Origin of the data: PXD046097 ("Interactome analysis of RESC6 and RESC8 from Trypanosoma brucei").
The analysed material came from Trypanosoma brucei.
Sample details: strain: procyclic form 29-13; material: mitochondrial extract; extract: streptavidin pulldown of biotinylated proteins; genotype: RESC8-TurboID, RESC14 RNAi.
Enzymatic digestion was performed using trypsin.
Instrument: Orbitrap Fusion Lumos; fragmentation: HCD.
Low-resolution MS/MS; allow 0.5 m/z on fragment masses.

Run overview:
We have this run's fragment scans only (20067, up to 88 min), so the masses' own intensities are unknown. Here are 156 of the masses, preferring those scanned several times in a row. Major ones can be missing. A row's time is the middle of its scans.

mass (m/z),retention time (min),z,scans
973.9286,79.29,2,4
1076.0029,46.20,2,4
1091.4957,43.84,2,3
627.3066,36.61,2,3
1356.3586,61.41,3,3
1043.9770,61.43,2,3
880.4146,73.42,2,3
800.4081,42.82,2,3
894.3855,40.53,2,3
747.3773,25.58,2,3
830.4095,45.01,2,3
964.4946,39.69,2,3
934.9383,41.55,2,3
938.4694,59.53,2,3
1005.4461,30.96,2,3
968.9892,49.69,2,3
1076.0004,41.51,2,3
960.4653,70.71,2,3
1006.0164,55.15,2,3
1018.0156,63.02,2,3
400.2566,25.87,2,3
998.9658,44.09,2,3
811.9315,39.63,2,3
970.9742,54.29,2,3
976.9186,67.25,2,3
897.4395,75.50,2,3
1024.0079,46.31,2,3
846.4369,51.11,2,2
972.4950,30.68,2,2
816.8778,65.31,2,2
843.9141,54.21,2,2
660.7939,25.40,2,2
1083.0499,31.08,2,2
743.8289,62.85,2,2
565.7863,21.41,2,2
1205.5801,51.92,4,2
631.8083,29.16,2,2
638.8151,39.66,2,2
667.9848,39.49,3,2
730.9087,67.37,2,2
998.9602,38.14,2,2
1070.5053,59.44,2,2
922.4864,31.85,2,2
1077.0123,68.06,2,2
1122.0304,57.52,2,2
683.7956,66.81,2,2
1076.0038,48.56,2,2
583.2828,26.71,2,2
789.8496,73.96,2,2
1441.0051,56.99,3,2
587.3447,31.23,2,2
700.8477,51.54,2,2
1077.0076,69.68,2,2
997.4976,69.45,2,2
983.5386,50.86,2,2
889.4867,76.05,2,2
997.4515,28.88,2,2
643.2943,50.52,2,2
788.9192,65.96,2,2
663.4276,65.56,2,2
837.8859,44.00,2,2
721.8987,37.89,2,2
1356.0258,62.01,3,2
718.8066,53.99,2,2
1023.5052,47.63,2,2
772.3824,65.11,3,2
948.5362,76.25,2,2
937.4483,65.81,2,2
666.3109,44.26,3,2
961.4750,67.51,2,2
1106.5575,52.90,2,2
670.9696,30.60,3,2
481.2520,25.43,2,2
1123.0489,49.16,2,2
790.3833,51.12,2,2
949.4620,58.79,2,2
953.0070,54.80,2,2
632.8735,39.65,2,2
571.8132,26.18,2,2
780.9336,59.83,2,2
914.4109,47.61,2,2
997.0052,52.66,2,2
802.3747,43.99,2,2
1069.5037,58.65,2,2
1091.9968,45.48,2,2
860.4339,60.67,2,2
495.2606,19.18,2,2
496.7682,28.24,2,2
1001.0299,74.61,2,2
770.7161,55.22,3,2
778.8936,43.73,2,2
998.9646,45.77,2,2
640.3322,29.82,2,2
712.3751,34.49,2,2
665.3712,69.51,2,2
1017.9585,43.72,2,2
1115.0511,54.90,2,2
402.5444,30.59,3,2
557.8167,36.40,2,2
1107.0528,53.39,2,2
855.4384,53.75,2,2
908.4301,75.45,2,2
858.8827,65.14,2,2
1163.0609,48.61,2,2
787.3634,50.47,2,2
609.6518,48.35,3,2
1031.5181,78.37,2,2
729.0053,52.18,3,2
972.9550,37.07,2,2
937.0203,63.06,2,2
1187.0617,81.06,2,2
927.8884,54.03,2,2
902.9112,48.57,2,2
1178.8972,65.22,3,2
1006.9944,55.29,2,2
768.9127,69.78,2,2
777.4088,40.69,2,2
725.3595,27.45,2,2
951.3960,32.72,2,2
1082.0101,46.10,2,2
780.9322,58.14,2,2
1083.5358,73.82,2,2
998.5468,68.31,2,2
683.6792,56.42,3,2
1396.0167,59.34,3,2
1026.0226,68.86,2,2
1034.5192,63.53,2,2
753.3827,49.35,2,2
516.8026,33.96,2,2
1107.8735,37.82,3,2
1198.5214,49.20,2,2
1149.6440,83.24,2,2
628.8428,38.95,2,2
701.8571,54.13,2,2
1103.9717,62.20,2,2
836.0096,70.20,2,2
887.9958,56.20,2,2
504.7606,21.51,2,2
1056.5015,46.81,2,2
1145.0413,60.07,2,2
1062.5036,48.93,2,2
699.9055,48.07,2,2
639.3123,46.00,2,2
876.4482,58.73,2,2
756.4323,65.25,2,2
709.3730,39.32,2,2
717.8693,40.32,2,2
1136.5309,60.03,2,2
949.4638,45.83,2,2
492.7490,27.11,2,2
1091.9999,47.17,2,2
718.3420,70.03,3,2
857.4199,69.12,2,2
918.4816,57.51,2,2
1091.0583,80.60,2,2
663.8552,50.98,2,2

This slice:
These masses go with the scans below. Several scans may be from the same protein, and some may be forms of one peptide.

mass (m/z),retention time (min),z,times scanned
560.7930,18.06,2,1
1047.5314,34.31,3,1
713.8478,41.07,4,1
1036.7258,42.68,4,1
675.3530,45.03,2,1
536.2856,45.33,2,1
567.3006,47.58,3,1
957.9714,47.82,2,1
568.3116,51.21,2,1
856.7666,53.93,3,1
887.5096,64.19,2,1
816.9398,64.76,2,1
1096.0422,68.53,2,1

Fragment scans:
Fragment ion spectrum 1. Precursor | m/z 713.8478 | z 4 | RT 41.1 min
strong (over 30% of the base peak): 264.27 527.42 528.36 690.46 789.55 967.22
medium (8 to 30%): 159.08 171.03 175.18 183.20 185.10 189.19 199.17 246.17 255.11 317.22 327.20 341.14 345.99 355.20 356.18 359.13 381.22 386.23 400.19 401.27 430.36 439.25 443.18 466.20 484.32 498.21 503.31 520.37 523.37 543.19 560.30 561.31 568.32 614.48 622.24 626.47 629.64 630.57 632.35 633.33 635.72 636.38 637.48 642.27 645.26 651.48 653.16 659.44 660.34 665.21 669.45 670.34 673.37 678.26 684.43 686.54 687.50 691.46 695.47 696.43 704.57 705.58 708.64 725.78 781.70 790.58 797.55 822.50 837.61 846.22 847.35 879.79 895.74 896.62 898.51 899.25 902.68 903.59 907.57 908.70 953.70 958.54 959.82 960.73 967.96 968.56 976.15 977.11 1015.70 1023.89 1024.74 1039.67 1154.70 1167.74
Explained peaks: 175.18 is y1, 189.19 is a2, 199.17 is b2-H2O, 246.17 is y2, 264.27 is y5(2+), 317.22 is y3, 359.13 is b3-H2O, 430.36 is y4, 527.42 is y5, 528.36 is y5 isotope, 653.16 is y12(2+), 660.34 is b6-H2O, 678.26 is b6, 690.46 is y6, 691.46 is y6 isotope, 781.70 is y14(2+), 789.55 is y7, 790.58 is y7 isotope, 846.22 is y15(2+) or b22(3+), 895.74 is y16(2+), 902.68 is y8, 903.59 is y8 isotope, 907.57 is b16(2+), 967.22 is b17-H2O(2+), 976.15 is b17(2+), 1039.67 is y9, 1167.74 is y11
Putative peptide: ESC[+57.0215]SDVKQEVEEQHGAHLVYPLAAR (99%)
From: DUF4201 domain-containing protein (Tb11.02.0210, Q386P9)

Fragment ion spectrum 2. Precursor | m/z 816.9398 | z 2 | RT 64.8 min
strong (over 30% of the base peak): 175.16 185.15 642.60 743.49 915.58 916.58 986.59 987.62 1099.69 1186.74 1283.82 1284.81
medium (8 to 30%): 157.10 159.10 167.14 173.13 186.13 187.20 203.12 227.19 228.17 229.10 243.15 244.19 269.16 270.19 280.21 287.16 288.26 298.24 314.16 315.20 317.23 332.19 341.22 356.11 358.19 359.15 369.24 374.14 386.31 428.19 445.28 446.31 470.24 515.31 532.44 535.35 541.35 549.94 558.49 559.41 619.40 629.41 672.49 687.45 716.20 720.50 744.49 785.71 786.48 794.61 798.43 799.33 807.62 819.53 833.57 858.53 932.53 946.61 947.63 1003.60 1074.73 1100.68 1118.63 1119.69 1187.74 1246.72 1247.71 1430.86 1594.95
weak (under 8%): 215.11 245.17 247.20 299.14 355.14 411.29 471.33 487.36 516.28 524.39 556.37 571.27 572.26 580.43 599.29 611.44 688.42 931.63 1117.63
Explained peaks: 157.10 is y1-H2O, 175.16 is y1 or a2, 185.15 is b2-H2O, 203.12 is b2, 317.23 is y3, 332.19 is b3-H2O, 446.31 is y4, 541.35 is y5-H2O or y11-H2O(2+), 559.41 is y5, 619.40 is a6, 629.41 is b6-H2O, 642.60 is y13(2+), 672.49 is y6, 716.20 is y14(2+), 743.49 is y7, 744.49 is y7 isotope, 858.53 is y8, 915.58 is y9, 916.58 is y9 isotope, 986.59 is y10, 987.62 is y10 isotope, 1074.73 is b11, 1099.69 is y11, 1100.68 is y11 isotope, 1186.74 is y12, 1283.82 is y13, 1284.81 is y13 isotope, 1430.86 is y14
Putative peptide: TTFPSLAGDALLEAAR (99%)
From: Chromatin binding protein, putative (Tb10.6k15.3150, Q38AL3)

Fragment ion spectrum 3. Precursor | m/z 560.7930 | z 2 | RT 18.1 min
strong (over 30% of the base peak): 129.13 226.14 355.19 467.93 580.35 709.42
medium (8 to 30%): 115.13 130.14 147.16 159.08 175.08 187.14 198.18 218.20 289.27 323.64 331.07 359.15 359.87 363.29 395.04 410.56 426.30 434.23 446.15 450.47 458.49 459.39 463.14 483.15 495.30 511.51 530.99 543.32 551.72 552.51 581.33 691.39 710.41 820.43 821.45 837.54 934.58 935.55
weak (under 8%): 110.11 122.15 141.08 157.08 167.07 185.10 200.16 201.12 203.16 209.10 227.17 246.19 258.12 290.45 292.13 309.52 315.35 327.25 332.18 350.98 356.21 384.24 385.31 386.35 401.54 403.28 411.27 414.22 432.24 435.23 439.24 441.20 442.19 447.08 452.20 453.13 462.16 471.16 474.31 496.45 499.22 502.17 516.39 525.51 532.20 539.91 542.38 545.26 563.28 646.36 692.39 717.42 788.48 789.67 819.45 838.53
Explained peaks: 110.11 is immonium H, 129.13 is y1-H2O, 147.16 is y1, 159.08 is a2, 187.14 is b2, 200.16 is y2-H2O, 201.12 is y2-NH3, 218.20 is y2, 289.27 is y3, 355.19 is y7(2+), 384.24 is a4, 426.30 is y4, 467.93 is y9(2+), 511.51 is y10(2+), 551.72 is p-H2O(2+), 580.35 is y6, 581.33 is y6 isotope, 691.39 is y7-H2O, 709.42 is y7, 710.41 is y7 isotope, 819.45 is y8-H2O, 820.43 is y8-NH3, 821.45 is y8-NH3 isotope, 837.54 is y8, 838.53 is y8 isotope, 934.58 is y9, 935.55 is y9 isotope
Putative peptide: VSPQEPGHAAK (99%)
From: Uncharacterized protein (Tb10.61.0190, Q387Q6)

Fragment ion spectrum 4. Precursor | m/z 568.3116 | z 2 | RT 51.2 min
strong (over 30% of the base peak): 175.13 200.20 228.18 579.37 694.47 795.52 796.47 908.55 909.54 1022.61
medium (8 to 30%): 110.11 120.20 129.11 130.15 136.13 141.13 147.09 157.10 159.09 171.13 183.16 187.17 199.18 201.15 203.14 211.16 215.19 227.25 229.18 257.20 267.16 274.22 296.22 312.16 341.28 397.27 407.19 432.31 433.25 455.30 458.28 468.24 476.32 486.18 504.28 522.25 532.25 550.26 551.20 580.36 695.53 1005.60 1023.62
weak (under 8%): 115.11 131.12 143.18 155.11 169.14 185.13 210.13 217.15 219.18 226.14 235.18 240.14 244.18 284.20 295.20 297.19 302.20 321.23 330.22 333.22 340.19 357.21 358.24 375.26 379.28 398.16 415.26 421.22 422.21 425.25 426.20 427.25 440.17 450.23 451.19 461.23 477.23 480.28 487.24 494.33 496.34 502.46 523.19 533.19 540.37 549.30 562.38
Explained peaks: 120.20 is immonium F, 157.10 is y1-H2O, 175.13 is y1, 200.20 is a2, 210.13 is b2-H2O, 211.16 is b2-NH3, 228.18 is b2, 257.20 is y2-NH3, 274.22 is y2, 341.28 is b3, 357.21 is y3-H2O, 358.24 is y3-NH3, 375.26 is y3, 415.26 is y4-NH3, 425.25 is b4-NH3, 432.31 is y4, 433.25 is y4 isotope, 540.37 is b5-NH3, 562.38 is y5-NH3, 579.37 is y5, 580.36 is y5 isotope, 694.47 is y6, 695.53 is y6 isotope, 795.52 is y7, 796.47 is y7 isotope, 908.55 is y8, 909.54 is y8 isotope, 1005.60 is y9-NH3, 1022.61 is y9, 1023.62 is y9 isotope
Putative peptide: INLTDFGTVR (99%)
From: Uncharacterized protein (Tb10.61.0190, Q387Q6)

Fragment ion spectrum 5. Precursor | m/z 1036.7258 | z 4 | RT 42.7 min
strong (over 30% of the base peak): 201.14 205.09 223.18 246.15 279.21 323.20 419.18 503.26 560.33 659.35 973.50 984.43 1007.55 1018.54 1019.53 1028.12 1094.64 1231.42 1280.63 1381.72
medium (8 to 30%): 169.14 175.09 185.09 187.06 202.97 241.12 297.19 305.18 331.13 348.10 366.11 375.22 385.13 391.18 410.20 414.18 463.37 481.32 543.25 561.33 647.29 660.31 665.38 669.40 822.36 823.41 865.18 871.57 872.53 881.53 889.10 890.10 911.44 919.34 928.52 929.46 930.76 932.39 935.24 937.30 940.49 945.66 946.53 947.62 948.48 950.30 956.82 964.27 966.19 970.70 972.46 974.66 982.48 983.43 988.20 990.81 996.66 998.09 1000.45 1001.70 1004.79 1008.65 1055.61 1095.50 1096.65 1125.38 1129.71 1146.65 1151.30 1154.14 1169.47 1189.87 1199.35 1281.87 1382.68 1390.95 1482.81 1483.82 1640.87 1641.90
Explained peaks: no ion series assigned
Putative peptide: unknown

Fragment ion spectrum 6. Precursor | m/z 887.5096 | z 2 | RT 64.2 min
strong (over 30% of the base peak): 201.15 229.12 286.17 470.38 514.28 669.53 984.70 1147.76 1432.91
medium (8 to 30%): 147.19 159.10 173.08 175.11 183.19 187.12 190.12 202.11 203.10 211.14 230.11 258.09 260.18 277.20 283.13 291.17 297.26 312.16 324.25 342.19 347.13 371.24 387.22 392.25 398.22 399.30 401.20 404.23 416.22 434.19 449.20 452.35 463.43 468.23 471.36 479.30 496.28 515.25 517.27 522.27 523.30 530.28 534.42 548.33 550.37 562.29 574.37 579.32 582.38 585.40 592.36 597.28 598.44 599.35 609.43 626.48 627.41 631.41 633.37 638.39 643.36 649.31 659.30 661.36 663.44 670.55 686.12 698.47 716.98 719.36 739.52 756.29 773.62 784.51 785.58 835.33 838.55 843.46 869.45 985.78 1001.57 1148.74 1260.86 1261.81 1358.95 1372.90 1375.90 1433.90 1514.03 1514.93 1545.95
Explained peaks: 147.19 is y1, 201.15 is a2, 211.14 is b2-H2O, 229.12 is b2, 260.18 is y2, 324.25 is b3-H2O, 342.19 is b3, 371.24 is a4, 399.30 is b4, 452.35 is y4-H2O, 470.38 is y4, 471.36 is y4 isotope, 496.28 is b5-H2O, 514.28 is b5, 515.25 is b5 isotope, 574.37 is y10(2+), 598.44 is y5, 609.43 is b6-H2O, 627.41 is b6, 669.53 is y6, 670.55 is y6 isotope, 716.98 is y13(2+), 773.62 is y14(2+), 784.51 is y7, 785.58 is y7 isotope, 984.70 is y9, 985.78 is y9 isotope, 1147.76 is y10, 1148.74 is y10 isotope, 1260.86 is y11, 1261.81 is y11 isotope, 1375.90 is y12, 1432.91 is y13, 1433.90 is y13 isotope, 1545.95 is y14
Putative peptide: DILGDLYVTDAKPLLK (99%)
From: Fatty acid desaturase, putative (10C8.340, Q587G0)

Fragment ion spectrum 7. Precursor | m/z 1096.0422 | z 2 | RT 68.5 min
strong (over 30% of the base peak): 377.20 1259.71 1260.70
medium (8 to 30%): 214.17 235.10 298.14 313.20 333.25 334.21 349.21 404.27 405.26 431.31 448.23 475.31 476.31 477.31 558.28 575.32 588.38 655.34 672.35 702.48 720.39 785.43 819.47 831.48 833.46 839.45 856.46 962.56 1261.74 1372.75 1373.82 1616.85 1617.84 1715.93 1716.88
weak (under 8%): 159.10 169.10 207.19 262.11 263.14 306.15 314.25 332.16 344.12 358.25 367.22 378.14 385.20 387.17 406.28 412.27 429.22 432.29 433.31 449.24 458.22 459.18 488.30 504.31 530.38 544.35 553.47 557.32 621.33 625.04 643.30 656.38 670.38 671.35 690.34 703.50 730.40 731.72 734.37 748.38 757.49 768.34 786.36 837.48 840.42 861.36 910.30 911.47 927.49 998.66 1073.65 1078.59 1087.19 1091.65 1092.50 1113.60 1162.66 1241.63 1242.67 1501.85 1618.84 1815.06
Explained peaks: 214.17 is b3, 262.11 is y2, 333.25 is y3, 349.21 is a4, 377.20 is b4, 378.14 is b4 isotope, 387.17 is y4-NH3, 404.27 is y4, 448.23 is a5, 475.31 is y5, 476.31 is b5, 477.31 is b5 isotope, 557.32 is b6-H2O, 575.32 is b6, 588.38 is y6, 672.35 is b7-H2O, 690.34 is b7, 702.48 is y7, 703.50 is y7 isotope, 819.47 is b8, 831.48 is y8, 962.56 is y9, 1073.65 is y10-H2O, 1087.19 is p-H2O(2+), 1091.65 is y10, 1092.50 is y10 isotope, 1162.66 is y11, 1241.63 is y12-H2O, 1242.67 is y12-NH3, 1259.71 is y12, 1260.70 is y12 isotope, 1372.75 is y13, 1373.82 is y13 isotope, 1501.85 is y14, 1616.85 is y15, 1617.84 is y15 isotope, 1715.93 is y16, 1716.88 is b16, 1815.06 is y17
Putative peptide: AAAYVVDELPAEMENLAAADK (99%)
From: DUF4201 domain-containing protein (Tb11.02.0210, Q386P9)

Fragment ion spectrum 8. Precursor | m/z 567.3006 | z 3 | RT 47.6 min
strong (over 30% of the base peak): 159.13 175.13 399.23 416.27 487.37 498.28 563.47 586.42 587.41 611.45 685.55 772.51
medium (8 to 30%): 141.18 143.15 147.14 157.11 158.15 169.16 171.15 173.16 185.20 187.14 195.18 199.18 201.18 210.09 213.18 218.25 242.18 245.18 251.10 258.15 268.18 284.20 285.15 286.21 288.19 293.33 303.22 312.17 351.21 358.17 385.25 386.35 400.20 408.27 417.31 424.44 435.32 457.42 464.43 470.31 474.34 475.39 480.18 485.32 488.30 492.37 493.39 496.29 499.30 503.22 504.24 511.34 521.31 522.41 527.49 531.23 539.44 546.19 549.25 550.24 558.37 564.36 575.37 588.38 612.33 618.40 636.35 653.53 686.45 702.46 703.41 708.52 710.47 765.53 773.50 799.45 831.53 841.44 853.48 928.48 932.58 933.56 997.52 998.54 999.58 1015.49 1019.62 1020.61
Explained peaks: 157.11 is b2, 175.13 is y1, 286.21 is y2-NH3, 303.22 is y2, 351.21 is b4, 399.23 is y3-NH3, 408.27 is b5, 416.27 is y3, 417.31 is y3 isotope, 470.31 is y4-NH3, 487.37 is y4, 488.30 is y4 isotope, 521.31 is b6, 586.42 is y5, 587.41 is y5 isotope, 636.35 is b7, 685.55 is y6, 686.45 is y6 isotope, 772.51 is y7, 773.50 is y7 isotope, 799.45 is b8, 928.48 is b9, 1015.49 is b10
Putative peptide: GVGHGIDYESVVALQR (99%)
From: Isopentenyl-diphosphate delta-isomerase, putative (Tb09.211.0700, Q38E87)

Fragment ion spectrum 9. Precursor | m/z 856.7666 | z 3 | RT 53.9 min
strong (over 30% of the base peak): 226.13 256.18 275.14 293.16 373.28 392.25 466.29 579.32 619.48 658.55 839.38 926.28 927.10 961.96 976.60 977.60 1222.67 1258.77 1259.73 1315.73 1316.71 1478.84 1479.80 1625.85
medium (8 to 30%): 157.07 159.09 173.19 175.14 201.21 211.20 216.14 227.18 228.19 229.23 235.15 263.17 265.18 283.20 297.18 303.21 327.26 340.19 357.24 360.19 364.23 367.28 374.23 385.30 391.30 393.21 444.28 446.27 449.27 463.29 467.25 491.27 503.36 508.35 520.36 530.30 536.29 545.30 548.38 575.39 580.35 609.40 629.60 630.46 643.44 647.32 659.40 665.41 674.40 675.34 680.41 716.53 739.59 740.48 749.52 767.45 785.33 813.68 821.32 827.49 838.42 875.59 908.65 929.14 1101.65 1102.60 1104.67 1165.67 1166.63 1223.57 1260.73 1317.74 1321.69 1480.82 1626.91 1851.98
Explained peaks: 157.07 is b2, 175.14 is y1, 256.18 is b3, 303.21 is y3, 391.30 is a4, 449.27 is y4-NH3, 466.29 is y4, 467.25 is y4 isotope, 520.36 is a5, 530.30 is b5-H2O, 548.38 is b5, 579.32 is y5, 580.35 is y5 isotope, 647.32 is b6, 658.55 is y12(2+), 716.53 is y6, 813.68 is y14(2+), 926.28 is y16(2+), 961.96 is y17(2+), 976.60 is y8, 977.60 is y8 isotope, 1104.67 is y9, 1258.77 is y11, 1259.73 is y11 isotope, 1315.73 is y12, 1316.71 is y12 isotope, 1478.84 is y13, 1479.80 is y13 isotope, 1625.85 is y14, 1626.91 is y14 isotope
Putative peptide: GVVYEVAPQFYGPGQPYHIYAGR (99%)
From: Cytochrome b5 heme-binding domain-containing protein (Tb04.2L9.1160, Q581R4)

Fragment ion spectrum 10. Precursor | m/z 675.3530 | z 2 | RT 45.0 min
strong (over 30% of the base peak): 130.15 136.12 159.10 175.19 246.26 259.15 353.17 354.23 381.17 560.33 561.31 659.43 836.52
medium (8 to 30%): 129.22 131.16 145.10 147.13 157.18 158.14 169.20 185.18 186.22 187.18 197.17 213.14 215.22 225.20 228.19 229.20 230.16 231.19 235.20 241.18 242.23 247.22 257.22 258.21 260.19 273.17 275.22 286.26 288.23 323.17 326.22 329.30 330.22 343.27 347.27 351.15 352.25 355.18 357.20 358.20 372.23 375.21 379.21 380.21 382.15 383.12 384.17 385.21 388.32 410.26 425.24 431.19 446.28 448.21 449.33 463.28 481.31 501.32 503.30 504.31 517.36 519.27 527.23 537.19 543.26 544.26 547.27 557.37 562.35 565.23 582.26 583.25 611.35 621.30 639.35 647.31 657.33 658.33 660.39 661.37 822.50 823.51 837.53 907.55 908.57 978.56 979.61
Explained peaks: 130.15 is y1-NH3, 136.12 is immonium Y, 147.13 is y1, 231.19 is a2, 241.18 is b2-H2O, 257.22 is y2-H2O, 258.21 is y2-NH3, 259.15 is b2, 275.22 is y2, 372.23 is b3, 388.32 is y3, 425.24 is b4-H2O, 517.36 is y4, 659.43 is b6-H2O, 660.39 is b6-H2O isotope, 836.52 is y7, 837.53 is y7 isotope, 907.55 is y8, 908.57 is y8 isotope, 978.56 is y9, 979.61 is y9 isotope
Putative peptide: EEIAAYGVELQK (99%)
From: DUF4201 domain-containing protein (Tb11.02.0210, Q386P9)

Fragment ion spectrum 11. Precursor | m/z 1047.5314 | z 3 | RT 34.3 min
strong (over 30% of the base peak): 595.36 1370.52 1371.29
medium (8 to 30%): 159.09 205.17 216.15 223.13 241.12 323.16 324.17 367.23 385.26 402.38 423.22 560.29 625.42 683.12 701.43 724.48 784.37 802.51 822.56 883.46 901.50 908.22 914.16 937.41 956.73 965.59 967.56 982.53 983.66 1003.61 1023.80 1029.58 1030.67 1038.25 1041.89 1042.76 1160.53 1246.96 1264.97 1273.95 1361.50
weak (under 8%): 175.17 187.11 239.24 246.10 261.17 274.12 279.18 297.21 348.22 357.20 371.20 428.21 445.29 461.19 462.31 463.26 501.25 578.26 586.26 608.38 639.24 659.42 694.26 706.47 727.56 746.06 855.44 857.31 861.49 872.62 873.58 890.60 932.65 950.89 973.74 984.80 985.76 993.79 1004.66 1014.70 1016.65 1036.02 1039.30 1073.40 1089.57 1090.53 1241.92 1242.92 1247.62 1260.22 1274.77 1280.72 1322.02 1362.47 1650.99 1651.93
Explained peaks: 159.09 is immonium W, 246.10 is a2, 274.12 is b2, 367.23 is y3-H2O, 385.26 is y3, 402.38 is b3, 462.31 is b7(2+), 595.36 is y5, 659.42 is b5, 746.06 is b12(2+), 822.56 is y7, 883.46 is y17(2+), 937.41 is y8, 956.73 is y26(3+), 1041.89 is p-H2O(3+), 1241.92 is y23(2+), 1273.95 is b23(2+), 1280.72 is y11, 1370.52 is y25(2+), 1650.99 is y16, 1651.93 is y16 isotope
Putative peptide: WSKPC[+57.0215]YTAQRPDGAGGQETIDKVPIHTK (90%)
From: ATP synthase subunit epsilon, mitochondrial (Tb427.10.5050, P0DPG3)

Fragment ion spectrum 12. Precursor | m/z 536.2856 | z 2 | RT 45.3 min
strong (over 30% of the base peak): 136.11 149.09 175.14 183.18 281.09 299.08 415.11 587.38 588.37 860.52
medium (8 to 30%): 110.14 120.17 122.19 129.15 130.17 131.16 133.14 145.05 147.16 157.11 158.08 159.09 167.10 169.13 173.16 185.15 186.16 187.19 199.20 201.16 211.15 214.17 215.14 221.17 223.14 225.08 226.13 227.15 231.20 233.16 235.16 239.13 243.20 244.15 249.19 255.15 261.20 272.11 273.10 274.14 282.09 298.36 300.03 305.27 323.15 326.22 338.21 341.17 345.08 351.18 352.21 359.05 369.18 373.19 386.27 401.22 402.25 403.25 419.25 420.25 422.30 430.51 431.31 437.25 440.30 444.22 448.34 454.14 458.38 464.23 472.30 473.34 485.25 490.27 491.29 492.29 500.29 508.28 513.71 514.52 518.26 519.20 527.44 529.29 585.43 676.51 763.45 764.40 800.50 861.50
Explained peaks: 120.17 is immonium F, 145.05 is a2, 173.16 is b2, 175.14 is y1, 244.15 is a3, 272.11 is b3, 369.18 is b4-NH3, 386.27 is b4, 419.25 is y3, 472.30 is y4-H2O, 485.25 is b5, 490.27 is y4, 527.44 is p-H2O(2+), 587.38 is y5, 588.37 is y5 isotope, 800.50 is y7
Putative peptide: GDVNVPAPFR (99%)
From: Uncharacterized protein (Tb10.61.0190, Q387Q6)

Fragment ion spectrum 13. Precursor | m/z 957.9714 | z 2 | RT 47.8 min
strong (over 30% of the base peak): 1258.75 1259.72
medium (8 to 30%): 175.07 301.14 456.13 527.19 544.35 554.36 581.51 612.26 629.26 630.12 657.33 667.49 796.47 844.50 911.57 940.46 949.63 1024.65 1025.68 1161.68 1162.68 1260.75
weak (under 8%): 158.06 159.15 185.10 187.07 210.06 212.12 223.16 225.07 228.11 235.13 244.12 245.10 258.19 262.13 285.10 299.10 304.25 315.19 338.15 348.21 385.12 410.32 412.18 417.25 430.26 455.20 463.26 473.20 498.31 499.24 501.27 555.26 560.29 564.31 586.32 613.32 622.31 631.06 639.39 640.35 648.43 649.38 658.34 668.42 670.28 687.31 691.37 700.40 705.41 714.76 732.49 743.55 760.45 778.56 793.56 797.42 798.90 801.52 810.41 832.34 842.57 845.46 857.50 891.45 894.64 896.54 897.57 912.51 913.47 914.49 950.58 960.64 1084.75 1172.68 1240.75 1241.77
Explained peaks: 175.07 is y1, 301.14 is b4, 304.25 is y2, 412.18 is b5-H2O, 417.25 is y3, 430.26 is b5, 527.19 is b6-NH3, 544.35 is b6, 554.36 is y4, 555.26 is y4 isotope, 581.51 is y9(2+), 630.12 is y10(2+), 639.39 is b7-H2O, 640.35 is b7-NH3, 657.33 is b7, 658.34 is b7 isotope, 667.49 is y5, 668.42 is y5 isotope, 778.56 is y6-H2O, 796.47 is y6, 797.42 is y6 isotope, 891.45 is b9, 911.57 is y7, 912.51 is y7 isotope, 1024.65 is y8, 1025.68 is y8 isotope, 1161.68 is y9, 1162.68 is y9 isotope, 1240.75 is y10-H2O, 1241.77 is y10-NH3, 1258.75 is y10, 1259.72 is y10 isotope
Putative peptide: AGGDENLPHLDELHLER (99%)
From: DUF4201 domain-containing protein (Tb11.02.0210, Q386P9)

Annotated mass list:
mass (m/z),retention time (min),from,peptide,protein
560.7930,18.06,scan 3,VSPQEPGHAAK,Uncharacterized protein (Q387Q6)
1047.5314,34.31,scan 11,WSKPC[+57.0215]YTAQRPDGAGGQETIDKVPIHTK,Tb427.10.5050
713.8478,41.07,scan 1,ESC[+57.0215]SDVKQEVEEQHGAHLVYPLAAR,DUF4201 domain-containing protein (Q386P9)
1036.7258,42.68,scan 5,unknown,-
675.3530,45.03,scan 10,EEIAAYGVELQK,DUF4201 domain-containing protein (Q386P9)
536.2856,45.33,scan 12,GDVNVPAPFR,Uncharacterized protein (Q387Q6)
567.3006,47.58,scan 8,GVGHGIDYESVVALQR,"Isopentenyl-diphosphate delta-isomerase, putative (Q38E87)"
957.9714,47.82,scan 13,AGGDENLPHLDELHLER,DUF4201 domain-containing protein (Q386P9)
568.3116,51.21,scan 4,INLTDFGTVR,Uncharacterized protein (Q387Q6)
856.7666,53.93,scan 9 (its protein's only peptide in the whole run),GVVYEVAPQFYGPGQPYHIYAGR,Cytochrome b5 heme-binding domain-containing protein (Q581R4) (rests on one peptide)
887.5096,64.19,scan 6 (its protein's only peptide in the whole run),DILGDLYVTDAKPLLK,10C8.340 (rests on one peptide)
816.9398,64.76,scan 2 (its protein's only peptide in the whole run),TTFPSLAGDALLEAAR,"Chromatin binding protein, putative (Q38AL3) (rests on one peptide)"
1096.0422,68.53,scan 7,AAAYVVDELPAEMENLAAADK,DUF4201 domain-containing protein (Q386P9)

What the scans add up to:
- Scans 1, 7, 10 and 13: 4 peptides of DUF4201 domain-containing protein (Tb11.02.0210, Q386P9). These scans cover residues 31-47, 59-83, 94-114 and 119-130 of its 461 residues.
- Scans 3, 4 and 12: 3 peptides of Uncharacterized protein (Tb10.61.0190, Q387Q6). These scans cover residues 542-551, 687-696 and 793-803 of its 803 residues.